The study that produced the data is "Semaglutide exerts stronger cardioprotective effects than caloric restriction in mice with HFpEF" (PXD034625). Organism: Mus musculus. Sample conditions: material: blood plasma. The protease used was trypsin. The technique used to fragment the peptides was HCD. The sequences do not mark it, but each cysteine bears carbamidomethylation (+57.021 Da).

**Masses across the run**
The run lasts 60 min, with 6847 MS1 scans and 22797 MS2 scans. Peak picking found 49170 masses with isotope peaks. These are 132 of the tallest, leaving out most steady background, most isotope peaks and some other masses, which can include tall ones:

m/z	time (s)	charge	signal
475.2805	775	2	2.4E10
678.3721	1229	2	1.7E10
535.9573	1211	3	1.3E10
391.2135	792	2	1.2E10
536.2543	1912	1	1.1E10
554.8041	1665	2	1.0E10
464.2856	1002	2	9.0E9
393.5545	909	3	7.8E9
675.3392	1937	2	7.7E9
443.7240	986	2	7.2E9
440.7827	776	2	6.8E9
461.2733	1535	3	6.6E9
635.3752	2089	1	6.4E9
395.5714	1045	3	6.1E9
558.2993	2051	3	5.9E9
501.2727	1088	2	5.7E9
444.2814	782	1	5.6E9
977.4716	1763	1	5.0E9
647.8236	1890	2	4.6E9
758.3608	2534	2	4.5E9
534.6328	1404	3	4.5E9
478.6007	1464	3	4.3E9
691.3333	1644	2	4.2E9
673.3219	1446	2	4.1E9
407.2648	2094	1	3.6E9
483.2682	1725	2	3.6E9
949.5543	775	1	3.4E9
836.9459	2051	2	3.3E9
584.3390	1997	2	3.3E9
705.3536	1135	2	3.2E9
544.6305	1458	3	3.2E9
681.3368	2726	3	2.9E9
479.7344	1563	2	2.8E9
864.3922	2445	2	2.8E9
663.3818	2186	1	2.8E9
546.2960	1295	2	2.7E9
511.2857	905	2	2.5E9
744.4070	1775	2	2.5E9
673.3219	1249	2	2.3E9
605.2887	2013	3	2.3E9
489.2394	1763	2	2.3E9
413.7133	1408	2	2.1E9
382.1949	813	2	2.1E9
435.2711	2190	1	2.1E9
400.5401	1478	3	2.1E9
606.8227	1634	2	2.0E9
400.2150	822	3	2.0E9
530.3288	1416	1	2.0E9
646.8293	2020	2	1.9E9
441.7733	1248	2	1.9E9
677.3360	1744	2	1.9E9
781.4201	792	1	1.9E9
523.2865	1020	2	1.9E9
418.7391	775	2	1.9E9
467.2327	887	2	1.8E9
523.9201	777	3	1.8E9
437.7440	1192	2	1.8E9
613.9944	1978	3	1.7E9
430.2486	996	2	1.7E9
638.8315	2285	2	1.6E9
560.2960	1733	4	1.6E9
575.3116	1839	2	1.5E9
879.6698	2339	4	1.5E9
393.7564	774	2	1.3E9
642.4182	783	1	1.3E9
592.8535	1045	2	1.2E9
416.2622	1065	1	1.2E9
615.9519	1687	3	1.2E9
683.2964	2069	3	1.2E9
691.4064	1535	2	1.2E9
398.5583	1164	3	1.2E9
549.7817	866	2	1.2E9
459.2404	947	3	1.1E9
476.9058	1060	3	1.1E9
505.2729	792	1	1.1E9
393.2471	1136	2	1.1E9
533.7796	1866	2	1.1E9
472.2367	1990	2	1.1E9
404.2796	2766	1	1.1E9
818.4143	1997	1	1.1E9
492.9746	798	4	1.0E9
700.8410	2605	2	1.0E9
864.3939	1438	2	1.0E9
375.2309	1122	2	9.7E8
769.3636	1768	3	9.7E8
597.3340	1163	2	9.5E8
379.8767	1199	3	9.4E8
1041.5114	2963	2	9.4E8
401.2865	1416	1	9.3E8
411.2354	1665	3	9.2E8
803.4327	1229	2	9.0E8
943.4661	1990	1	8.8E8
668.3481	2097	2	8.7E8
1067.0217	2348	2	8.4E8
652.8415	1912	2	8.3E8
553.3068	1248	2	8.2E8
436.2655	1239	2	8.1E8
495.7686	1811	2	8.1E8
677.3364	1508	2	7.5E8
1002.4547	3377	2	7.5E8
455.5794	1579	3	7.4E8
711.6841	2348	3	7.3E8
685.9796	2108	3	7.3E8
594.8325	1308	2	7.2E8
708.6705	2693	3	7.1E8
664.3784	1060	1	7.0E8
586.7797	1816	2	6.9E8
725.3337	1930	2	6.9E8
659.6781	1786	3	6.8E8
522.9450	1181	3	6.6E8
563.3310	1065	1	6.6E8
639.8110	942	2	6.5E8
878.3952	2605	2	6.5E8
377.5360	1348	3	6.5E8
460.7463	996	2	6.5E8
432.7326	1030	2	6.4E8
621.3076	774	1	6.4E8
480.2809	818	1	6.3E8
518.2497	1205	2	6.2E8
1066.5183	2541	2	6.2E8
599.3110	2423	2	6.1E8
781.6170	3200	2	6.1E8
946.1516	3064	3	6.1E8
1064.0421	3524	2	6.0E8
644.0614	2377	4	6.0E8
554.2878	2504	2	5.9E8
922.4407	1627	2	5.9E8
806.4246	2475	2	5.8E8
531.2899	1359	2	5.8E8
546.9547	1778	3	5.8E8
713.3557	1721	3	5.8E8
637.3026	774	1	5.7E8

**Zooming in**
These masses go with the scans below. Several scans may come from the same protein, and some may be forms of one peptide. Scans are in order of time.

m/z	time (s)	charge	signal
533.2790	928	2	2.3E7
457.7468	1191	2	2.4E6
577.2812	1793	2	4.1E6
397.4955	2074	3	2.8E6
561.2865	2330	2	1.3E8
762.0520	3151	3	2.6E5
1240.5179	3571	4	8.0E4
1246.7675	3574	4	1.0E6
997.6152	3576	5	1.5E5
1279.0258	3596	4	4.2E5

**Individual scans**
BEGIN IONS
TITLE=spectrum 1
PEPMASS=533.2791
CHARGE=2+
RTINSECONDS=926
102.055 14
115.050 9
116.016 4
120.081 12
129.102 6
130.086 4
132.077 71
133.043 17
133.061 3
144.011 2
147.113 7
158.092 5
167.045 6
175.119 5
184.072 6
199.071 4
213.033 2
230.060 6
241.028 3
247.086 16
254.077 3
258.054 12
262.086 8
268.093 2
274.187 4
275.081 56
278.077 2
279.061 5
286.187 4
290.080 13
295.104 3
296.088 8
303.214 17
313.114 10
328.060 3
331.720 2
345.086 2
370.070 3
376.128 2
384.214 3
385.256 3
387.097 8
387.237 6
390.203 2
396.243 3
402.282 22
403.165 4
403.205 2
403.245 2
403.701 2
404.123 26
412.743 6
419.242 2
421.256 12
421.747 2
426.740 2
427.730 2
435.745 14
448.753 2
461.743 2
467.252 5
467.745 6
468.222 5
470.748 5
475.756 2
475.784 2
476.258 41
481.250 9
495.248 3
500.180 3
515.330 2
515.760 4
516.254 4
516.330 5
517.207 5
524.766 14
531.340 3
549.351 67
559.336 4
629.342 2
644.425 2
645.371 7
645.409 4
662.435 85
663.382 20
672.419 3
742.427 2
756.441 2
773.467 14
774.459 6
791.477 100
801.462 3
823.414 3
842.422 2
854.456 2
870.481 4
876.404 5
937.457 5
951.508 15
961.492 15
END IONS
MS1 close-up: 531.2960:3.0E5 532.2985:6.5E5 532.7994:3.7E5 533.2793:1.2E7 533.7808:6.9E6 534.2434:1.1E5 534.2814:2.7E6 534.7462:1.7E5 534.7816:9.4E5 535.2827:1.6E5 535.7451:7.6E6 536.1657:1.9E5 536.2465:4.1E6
Top hit: NCELFVRK
Reliability: 99%
Protein: Coagulation factor X (F10, O88947)
Fragment ions: 147.113 y1, 303.214 y2, 402.282 y3, 549.351 y4, 662.435 y5, 331.720 y5(2+), 791.477 y6, 396.243 y6(2+), 951.508 y7, 476.258 y7(2+), 275.081 b2, 404.123 b3, 517.207 b4, 129.102 y1-H2O, 130.086 y1-NH3, 286.187 y2-NH3, 385.256 y3-NH3, 531.340 y4-H2O, 645.409 y5-NH3, 773.467 y6-H2O, 387.237 y6-H2O(2+), 467.252 y7-H2O(2+), 467.745 y7-NH3(2+), 258.054 b2-NH3, 387.097 b3-NH3, 500.180 b4-NH3, 247.086 a2, 376.128 a3, 524.766 p-NH3(2+), 262.086 CE-CO internal, 290.080 CE internal, 390.203 ELF internal, 403.165 CEL internal, 403.245 FVR internal, 516.330 LFVR internal, 102.055 imm. E, 120.081 imm. F, 133.043 imm. C(cam)

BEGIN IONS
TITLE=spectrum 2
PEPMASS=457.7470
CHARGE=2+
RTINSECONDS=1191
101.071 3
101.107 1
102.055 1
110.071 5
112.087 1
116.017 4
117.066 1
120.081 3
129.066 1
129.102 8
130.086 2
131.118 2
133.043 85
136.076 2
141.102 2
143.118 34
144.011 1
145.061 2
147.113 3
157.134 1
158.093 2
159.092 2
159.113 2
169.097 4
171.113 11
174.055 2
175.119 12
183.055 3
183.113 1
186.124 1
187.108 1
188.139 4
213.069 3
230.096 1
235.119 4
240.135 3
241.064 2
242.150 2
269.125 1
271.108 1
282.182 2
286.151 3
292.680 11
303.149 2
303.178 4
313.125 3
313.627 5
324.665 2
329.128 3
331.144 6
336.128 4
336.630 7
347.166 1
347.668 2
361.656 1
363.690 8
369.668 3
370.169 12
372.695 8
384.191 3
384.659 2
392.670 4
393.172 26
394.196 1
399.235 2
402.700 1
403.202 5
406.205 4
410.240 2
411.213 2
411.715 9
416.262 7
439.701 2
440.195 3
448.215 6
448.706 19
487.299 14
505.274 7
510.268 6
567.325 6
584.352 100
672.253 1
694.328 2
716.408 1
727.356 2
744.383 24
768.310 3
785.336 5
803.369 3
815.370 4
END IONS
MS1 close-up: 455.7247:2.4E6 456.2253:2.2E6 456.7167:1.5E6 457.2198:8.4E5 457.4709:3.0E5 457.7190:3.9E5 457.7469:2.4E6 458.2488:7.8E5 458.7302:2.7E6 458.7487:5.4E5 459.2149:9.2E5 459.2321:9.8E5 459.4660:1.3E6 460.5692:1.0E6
Top hit: GLCPALQR
Reliability: 99%
Protein: ABPA27 (Scgb1b27, Q91WB5)
Fragment ions: 175.119 y1, 303.178 y2, 416.262 y3, 487.299 y4, 584.352 y5, 292.680 y5(2+), 744.383 y6, 372.695 y6(2+), 171.113 b2, 331.144 b3, 158.093 y1-NH3, 286.151 y2-NH3, 399.235 y3-NH3, 567.325 y5-NH3, 727.356 y6-NH3, 143.118 a2, 303.149 a3, 141.102 PA-CO internal, 169.097 PA internal, 242.150 LQ internal, 282.182 PAL internal, 329.128 CPA internal, 410.240 PALQ internal, 101.071 imm. Q, 112.087 imm. R-NH3, 133.043 imm. C(cam)

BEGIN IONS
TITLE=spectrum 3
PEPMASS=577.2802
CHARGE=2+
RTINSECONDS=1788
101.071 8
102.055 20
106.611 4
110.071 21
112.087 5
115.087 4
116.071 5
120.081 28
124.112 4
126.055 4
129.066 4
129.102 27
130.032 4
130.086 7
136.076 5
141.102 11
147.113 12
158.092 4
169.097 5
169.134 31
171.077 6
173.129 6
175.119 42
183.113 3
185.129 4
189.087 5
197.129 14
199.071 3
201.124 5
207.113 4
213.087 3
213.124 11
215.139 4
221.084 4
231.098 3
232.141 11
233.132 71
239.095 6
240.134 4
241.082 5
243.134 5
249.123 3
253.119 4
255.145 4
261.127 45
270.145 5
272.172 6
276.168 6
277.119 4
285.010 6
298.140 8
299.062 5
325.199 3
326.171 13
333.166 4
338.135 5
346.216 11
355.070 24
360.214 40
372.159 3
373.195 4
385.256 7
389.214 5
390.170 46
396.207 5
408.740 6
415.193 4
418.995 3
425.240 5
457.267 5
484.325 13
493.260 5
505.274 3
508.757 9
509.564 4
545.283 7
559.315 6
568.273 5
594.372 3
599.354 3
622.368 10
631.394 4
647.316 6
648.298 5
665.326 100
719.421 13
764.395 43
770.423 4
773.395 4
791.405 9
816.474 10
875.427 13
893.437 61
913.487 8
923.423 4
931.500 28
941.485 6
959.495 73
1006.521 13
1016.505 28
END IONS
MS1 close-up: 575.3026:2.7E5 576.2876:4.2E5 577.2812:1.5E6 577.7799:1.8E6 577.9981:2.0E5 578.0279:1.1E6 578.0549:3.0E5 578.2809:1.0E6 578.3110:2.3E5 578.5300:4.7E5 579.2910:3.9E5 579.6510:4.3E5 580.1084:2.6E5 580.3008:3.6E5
Top hit: M(ox)LEVP(ox)YVDR
Reliability: 55%
Protein: Coagulation factor X (F10, O88947), if the peptide is right
Fragment ions: 175.119 y1, 389.214 y3, 665.326 y5, 333.166 y5(2+), 764.395 y6, 893.437 y7, 1006.521 y8, 261.127 b2, 390.170 b3, 158.092 y1-NH3, 647.316 y5-H2O, 648.298 y5-NH3, 875.427 y7-H2O, 197.129 b2-CH4SO, 326.171 b3-CH4SO, 372.159 b3-H2O, 425.240 b4-CH4SO, 233.132 a2, 545.283 p-CH4SO(2+), 568.273 p-H2O(2+), 102.055 imm. E, 112.087 imm. R-NH3, 136.076 imm. Y

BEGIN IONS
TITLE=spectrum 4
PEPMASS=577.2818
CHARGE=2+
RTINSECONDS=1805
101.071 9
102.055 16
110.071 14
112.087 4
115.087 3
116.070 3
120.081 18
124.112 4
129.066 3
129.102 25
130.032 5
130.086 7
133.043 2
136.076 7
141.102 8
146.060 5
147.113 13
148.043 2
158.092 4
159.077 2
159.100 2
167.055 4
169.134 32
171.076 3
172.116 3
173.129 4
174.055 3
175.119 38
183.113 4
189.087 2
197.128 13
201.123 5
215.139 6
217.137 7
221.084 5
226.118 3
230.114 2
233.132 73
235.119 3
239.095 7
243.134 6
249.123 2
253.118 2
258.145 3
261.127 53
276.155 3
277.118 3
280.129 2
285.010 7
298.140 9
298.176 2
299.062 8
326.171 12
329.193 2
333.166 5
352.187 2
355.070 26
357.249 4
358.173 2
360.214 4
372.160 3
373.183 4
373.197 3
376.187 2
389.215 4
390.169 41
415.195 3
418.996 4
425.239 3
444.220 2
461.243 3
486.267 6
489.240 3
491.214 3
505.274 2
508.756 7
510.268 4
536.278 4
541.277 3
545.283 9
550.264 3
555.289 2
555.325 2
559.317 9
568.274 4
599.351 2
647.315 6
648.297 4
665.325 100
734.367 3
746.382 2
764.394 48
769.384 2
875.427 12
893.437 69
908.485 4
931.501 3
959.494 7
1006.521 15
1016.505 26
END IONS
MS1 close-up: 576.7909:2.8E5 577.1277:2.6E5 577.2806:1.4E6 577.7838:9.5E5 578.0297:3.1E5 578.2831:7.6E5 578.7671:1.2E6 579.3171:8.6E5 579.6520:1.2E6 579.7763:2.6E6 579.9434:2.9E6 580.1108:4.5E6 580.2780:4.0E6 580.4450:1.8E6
Top hit: M(ox)LEVP(ox)YVDR
Reliability: 35%
Protein: Coagulation factor X (F10, O88947), if the peptide is right
Fragment ions: 175.119 y1, 389.215 y3, 665.325 y5, 333.166 y5(2+), 764.394 y6, 893.437 y7, 1006.521 y8, 261.127 b2, 390.169 b3, 489.240 b4, 158.092 y1-NH3, 647.315 y5-H2O, 648.297 y5-NH3, 746.382 y6-H2O, 875.427 y7-H2O, 197.128 b2-CH4SO, 326.171 b3-CH4SO, 372.160 b3-H2O, 425.239 b4-CH4SO, 233.132 a2, 461.243 a4, 545.283 p-CH4SO(2+), 568.274 p-H2O(2+), 215.139 LE-CO internal, 243.134 LE internal, 249.123 P(ox)Y-CO internal, 277.118 P(ox)Y internal, 376.187 VP(ox)Y internal, 491.214 P(ox)YVD internal, 102.055 imm. E, 112.087 imm. R-NH3, 136.076 imm. Y

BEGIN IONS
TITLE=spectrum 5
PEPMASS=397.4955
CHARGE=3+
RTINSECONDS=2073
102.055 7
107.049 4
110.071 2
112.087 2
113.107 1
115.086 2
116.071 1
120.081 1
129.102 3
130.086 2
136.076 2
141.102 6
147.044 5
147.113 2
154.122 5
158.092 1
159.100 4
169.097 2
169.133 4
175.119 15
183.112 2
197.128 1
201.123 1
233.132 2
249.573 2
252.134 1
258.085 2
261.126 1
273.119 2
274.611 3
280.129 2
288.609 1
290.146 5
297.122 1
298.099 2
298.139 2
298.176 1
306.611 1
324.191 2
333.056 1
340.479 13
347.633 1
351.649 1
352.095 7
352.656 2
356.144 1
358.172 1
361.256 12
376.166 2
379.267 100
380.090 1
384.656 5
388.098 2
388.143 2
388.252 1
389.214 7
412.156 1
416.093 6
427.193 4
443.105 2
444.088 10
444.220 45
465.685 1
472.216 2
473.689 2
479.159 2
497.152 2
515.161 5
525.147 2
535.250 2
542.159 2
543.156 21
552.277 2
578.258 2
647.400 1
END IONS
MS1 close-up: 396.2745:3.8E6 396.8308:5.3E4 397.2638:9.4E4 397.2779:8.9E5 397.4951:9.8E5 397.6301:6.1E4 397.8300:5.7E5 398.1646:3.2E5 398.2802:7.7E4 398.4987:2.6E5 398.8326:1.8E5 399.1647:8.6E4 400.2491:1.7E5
Top hit: M(ox)LEVPYVDR plus an iron(III) ion in place of three protons (+52.911 Da), site not determined
Reliability: 40%
Protein: Coagulation factor X (F10, O88947), if the peptide is right
Fragment ions: 175.119 y1, 290.146 y2, 389.214 y3, 552.277 y4, 261.126 b2, 158.092 y1-NH3, 273.119 y2-NH3, 535.250 y4-NH3, 197.128 b2-CH4SO, 233.132 a2, 112.087 imm. R-NH3, 136.076 imm. Y

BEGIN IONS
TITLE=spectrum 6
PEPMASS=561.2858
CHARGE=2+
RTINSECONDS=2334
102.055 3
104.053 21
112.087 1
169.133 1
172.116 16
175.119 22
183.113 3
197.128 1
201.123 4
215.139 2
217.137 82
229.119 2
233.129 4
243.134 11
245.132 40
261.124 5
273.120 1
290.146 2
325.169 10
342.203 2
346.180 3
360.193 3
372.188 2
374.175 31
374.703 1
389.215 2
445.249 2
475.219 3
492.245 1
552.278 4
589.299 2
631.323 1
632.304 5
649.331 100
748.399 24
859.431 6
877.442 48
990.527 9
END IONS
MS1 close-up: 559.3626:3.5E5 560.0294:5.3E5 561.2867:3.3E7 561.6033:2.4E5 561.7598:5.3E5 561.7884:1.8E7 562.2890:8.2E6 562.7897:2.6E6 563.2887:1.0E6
Top hit: MLEVPYVDR
Reliability: 99%
Protein: Coagulation factor X (F10, O88947)
Fragment ions: 175.119 y1, 290.146 y2, 389.215 y3, 552.278 y4, 649.331 y5, 325.169 y5(2+), 748.399 y6, 374.703 y6(2+), 877.442 y7, 990.527 y8, 245.132 b2, 374.175 b3, 273.120 y2-NH3, 372.188 y3-NH3, 631.323 y5-H2O, 632.304 y5-NH3, 859.431 y7-H2O, 217.137 a2, 346.180 a3, 169.133 VP-CO internal, 197.128 VP internal, 201.123 EV-CO internal, 215.139 LE-CO internal, 229.119 EV internal, 233.129 PY-CO internal, 243.134 LE internal, 261.124 PY internal, 342.203 LEV internal, 360.193 VPY internal, 475.219 PYVD internal, 102.055 imm. E, 104.053 imm. M, 112.087 imm. R-NH3

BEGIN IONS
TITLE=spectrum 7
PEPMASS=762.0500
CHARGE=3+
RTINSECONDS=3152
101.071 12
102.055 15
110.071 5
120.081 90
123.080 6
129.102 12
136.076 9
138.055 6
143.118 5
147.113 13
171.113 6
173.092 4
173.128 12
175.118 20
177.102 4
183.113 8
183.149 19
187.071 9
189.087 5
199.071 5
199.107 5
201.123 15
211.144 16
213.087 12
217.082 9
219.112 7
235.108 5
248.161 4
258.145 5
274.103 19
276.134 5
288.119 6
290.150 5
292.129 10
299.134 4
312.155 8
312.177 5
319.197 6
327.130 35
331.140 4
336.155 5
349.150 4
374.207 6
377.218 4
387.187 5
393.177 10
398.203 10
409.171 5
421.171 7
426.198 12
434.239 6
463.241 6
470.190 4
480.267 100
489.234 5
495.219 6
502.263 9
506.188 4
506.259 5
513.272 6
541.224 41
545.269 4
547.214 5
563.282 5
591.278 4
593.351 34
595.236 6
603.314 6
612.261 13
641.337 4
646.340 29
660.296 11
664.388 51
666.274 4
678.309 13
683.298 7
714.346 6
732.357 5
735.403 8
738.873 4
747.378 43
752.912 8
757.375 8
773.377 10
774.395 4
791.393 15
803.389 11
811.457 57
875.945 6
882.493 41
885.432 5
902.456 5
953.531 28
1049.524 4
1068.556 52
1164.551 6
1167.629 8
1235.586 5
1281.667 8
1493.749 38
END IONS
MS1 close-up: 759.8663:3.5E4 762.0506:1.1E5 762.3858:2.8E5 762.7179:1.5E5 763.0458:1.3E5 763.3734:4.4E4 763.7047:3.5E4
Top hit: ISEGFSGIPDNVDAAFALPAHR
Reliability: 99%
Protein: Vitronectin (Vtn, P29788)
Fragment ions: 175.118 y1, 312.177 y2, 480.267 y4, 593.351 y5, 664.388 y6, 811.457 y7, 882.493 y8, 953.531 y9, 1068.556 y10, 1167.629 y11, 1281.667 y12, 641.337 y12(2+), 1493.749 y14, 747.378 y14(2+), 875.945 y17(2+), 201.123 b2, 387.187 b4, 678.309 b7, 791.393 b8, 463.241 y4-NH3, 183.113 b2-H2O, 312.155 b3-H2O, 660.296 b7-H2O, 773.377 b8-H2O, 173.128 a2, 143.118 GI-CO internal, 171.113 GI internal, 183.149 IP-CO internal, 187.071 EG internal, 189.087 SE-CO internal, 199.071 SE-H2O internal, 211.144 IP internal, 213.087 PD internal, 217.082 SE internal, 219.112 AF internal, 235.108 FS internal, 258.145 SGI internal, 274.103 SEG internal, 290.150 AAF internal, 292.129 GFS internal, 327.130 PDN internal, 349.150 GFSG internal, 421.171 SEGF internal, 426.198 PDNV internal, 541.224 PDNVD internal, 612.261 PDNVDA internal, 102.055 imm. E, 110.071 imm. H, 120.081 imm. F

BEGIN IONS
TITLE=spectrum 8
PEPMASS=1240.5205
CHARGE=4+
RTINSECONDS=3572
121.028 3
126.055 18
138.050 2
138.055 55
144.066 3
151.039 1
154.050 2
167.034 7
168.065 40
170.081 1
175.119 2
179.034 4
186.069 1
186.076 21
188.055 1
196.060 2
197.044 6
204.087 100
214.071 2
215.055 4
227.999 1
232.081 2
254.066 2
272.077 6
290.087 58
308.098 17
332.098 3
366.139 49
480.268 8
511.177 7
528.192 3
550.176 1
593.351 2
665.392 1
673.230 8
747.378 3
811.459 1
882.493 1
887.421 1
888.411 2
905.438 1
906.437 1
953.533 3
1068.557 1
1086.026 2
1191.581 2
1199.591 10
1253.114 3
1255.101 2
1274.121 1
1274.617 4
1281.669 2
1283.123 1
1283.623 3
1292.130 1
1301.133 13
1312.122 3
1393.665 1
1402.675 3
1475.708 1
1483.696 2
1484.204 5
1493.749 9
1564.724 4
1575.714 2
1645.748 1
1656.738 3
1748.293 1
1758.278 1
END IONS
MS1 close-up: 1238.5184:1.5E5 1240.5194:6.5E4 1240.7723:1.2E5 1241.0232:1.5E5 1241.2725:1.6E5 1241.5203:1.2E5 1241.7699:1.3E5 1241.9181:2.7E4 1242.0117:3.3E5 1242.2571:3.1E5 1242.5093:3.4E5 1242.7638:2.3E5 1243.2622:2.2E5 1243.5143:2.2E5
Top hit: N(HexNAc4Hex7NeuGc2)ISEGFSGIPDNVDAAFALPAHR
Reliability: 90%
Protein: Vitronectin (Vtn, P29788)
Fragment ions: 175.119 y1, 480.268 y4, 593.351 y5, 811.459 y7, 882.493 y8, 953.533 y9, 1068.557 y10, 1281.669 y12, 1493.749 y14, 747.378 y14(2+), 1086.026 y21(2+), 905.438 b9, 887.421 b9-H2O, 888.411 b9-NH3, 138.055 HexNAc fragment, 144.066 HexNAc fragment, 168.065 HexNAc-2H2O, 186.076 HexNAc-H2O, 204.087 HexNAc, 290.087 NeuGc-H2O, 308.098 NeuGc, 366.139 HexHexNAc, 528.192 Hex2HexNAc, 1199.591 Y0(2+), 1301.133 Y1(2+), 1402.675 Y2(2+), 1483.696 Y3(2+), 1564.724 Y4(2+), 1645.748 Y5(2+), 906.437 b9+i, 1484.204 Y3(2+)+i

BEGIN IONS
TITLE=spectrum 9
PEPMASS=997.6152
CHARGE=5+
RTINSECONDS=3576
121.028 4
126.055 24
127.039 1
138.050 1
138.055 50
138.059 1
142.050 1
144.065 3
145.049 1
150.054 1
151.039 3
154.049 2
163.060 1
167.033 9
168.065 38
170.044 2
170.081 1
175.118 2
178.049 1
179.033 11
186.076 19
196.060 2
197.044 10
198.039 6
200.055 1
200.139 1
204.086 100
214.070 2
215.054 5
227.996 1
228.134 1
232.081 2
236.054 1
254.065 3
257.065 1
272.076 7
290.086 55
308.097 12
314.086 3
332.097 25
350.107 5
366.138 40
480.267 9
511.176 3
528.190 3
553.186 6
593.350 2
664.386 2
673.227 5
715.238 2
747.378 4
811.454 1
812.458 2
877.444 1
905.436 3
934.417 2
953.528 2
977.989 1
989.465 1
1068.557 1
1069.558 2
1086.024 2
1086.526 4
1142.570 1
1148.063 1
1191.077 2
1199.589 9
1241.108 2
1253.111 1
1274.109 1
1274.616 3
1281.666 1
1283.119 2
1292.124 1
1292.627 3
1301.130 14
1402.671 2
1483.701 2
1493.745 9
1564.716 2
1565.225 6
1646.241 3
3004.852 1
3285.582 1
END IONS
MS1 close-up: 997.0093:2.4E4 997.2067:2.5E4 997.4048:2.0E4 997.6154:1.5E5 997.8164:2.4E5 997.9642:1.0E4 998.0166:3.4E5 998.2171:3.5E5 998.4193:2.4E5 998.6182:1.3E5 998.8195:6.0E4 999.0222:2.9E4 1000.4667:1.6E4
Top hit: NISEGFSGIPDNVDAAFALPAHR with an N-glycan of about 2586 Da, composition not settled
Reliability: 90%
Protein: Vitronectin (Vtn, P29788)
Fragment ions: 175.118 y1, 480.267 y4, 593.350 y5, 664.386 y6, 811.454 y7, 953.528 y9, 1068.557 y10, 1281.666 y12, 1493.745 y14, 747.378 y14(2+), 977.989 y19(2+), 1086.024 y21(2+), 1142.570 y22(2+), 228.134 b2, 905.436 b9, 200.139 a2, 877.444 a9, 138.055 HexNAc fragment, 144.065 HexNAc fragment, 168.065 HexNAc-2H2O, 186.076 HexNAc-H2O, 204.086 HexNAc, 290.086 NeuGc-H2O, 308.097 NeuGc, 366.138 HexHexNAc, 528.190 Hex2HexNAc, 989.465 Y3(3+), 1199.589 Y0(2+), 1301.130 Y1(2+), 1402.671 Y2(2+), 1483.701 Y3(2+), 1564.716 Y4(2+), 1069.558 y10+i, 1086.526 y21(2+)+i, 1565.225 Y4(2+)+i

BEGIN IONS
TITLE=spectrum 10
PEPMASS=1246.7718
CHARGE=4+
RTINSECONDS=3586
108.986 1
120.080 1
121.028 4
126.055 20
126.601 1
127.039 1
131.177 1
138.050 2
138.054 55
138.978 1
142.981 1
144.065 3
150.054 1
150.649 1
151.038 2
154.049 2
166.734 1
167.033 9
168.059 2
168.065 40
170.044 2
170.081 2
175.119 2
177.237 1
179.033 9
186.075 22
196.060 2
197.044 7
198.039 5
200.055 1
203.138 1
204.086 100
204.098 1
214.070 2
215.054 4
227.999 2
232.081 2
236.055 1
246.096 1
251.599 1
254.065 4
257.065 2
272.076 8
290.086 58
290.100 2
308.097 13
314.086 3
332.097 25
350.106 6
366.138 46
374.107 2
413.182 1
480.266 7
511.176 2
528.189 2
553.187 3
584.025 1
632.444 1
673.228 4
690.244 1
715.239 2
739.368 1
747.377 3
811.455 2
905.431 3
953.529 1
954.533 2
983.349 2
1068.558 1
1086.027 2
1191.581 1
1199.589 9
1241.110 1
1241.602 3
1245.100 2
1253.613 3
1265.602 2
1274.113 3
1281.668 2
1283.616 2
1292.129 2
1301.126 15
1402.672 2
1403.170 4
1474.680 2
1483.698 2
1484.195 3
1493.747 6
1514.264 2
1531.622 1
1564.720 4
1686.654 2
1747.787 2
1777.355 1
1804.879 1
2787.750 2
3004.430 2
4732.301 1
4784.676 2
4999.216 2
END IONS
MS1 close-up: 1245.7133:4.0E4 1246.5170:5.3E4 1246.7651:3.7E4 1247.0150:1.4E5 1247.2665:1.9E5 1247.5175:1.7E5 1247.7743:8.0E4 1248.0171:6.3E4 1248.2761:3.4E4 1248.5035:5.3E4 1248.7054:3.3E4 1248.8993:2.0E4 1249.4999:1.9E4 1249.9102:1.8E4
Top hit: NISEGFSGIPDNVDAAFALPAHR, glycosylated (about 2586 Da of glycan, composition uncertain)
Reliability: 90%
Protein: Vitronectin (Vtn, P29788)
Fragment ions: 175.119 y1, 480.266 y4, 811.455 y7, 953.529 y9, 1068.558 y10, 1281.668 y12, 1493.747 y14, 747.377 y14(2+), 1086.027 y21(2+), 905.431 b9, 138.054 HexNAc fragment, 144.065 HexNAc fragment, 168.065 HexNAc-2H2O, 186.075 HexNAc-H2O, 204.086 HexNAc, 290.086 NeuGc-H2O, 308.097 NeuGc, 366.138 HexHexNAc, 528.189 Hex2HexNAc, 1199.589 Y0(2+), 1301.126 Y1(2+), 1402.672 Y2(2+), 1483.698 Y3(2+), 1564.720 Y4(2+), 120.080 imm. F, 1403.170 Y2(2+)+i, 1484.195 Y3(2+)+i

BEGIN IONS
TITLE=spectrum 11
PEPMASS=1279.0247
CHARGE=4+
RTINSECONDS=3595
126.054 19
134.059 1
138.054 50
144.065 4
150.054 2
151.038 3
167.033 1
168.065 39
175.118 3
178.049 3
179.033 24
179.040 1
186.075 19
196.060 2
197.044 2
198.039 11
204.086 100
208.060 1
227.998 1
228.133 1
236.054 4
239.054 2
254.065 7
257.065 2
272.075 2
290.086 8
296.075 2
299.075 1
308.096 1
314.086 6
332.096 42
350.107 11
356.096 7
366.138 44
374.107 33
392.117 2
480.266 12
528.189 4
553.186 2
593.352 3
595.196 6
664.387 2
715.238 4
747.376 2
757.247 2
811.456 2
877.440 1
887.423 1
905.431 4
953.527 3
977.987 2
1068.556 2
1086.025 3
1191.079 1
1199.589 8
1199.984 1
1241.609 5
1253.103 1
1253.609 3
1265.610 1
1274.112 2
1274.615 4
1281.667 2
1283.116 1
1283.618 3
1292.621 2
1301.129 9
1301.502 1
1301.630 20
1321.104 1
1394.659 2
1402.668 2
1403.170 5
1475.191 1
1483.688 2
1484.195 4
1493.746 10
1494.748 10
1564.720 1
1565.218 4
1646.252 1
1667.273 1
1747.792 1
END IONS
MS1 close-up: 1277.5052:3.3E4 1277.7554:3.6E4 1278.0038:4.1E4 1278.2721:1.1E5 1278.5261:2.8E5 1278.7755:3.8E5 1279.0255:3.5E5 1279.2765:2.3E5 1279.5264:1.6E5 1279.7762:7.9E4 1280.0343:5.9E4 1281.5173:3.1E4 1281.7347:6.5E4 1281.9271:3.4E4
Top hit: NISEGFSGIPDNVDAAFALPAHR carrying about 2715 Da of N-glycan of unsettled composition
Reliability: 90%
Protein: Vitronectin (Vtn, P29788)
Fragment ions: 175.118 y1, 480.266 y4, 593.352 y5, 664.387 y6, 811.456 y7, 953.527 y9, 1068.556 y10, 1281.667 y12, 1493.746 y14, 747.376 y14(2+), 977.987 y19(2+), 1086.025 y21(2+), 228.133 b2, 905.431 b9, 887.423 b9-H2O, 877.440 a9, 138.054 HexNAc fragment, 144.065 HexNAc fragment, 168.065 HexNAc-2H2O, 186.075 HexNAc-H2O, 204.086 HexNAc, 290.086 NeuGc-H2O, 308.096 NeuGc, 366.138 HexHexNAc, 528.189 Hex2HexNAc, 1199.589 Y0(2+), 1301.129 Y1(2+), 1402.668 Y2(2+), 1483.688 Y3(2+), 1564.720 Y4(2+), 1301.630 Y1(2+)+i, 1484.195 Y3(2+)+i, 1494.748 y14+i

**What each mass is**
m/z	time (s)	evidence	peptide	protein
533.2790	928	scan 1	NCELFVRK	F10
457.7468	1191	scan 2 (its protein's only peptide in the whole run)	GLCPALQR	Scgb1b27 (rests on one peptide)
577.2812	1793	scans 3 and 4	M(ox)LEVP(ox)YVDR (uncertain)	F10, if the peptide is right
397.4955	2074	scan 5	M(ox)LEVPYVDR and an iron(III) ion in place of three protons (+52.911 Da), position not fixed by the fragments (only a guess)	F10, if the peptide is right
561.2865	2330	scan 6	MLEVPYVDR	F10
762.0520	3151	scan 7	ISEGFSGIPDNVDAAFALPAHR	Vtn
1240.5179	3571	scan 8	N(HexNAc4Hex7NeuGc2)ISEGFSGIPDNVDAAFALPAHR	Vtn
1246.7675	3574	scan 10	NISEGFSGIPDNVDAAFALPAHR with an N-glycan of about 2586 Da, composition not settled	Vtn
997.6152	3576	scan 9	NISEGFSGIPDNVDAAFALPAHR plus an N-glycan near 2586 Da; its composition is open	Vtn
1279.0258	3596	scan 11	NISEGFSGIPDNVDAAFALPAHR, glycosylated (about 2715 Da of glycan, composition uncertain)	Vtn

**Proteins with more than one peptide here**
- Scans 1 and 6: 2 peptides of Coagulation factor X (F10, O88947). These scans cover residues 120-127 and 376-384 of its 481 residues. Scans 3, 4 and 5 may belong here too.
- Scans 7, 8, 9, 10 and 11: 2 peptides of Vitronectin (Vtn, P29788). These scans cover residues 241-263 of its 478 residues.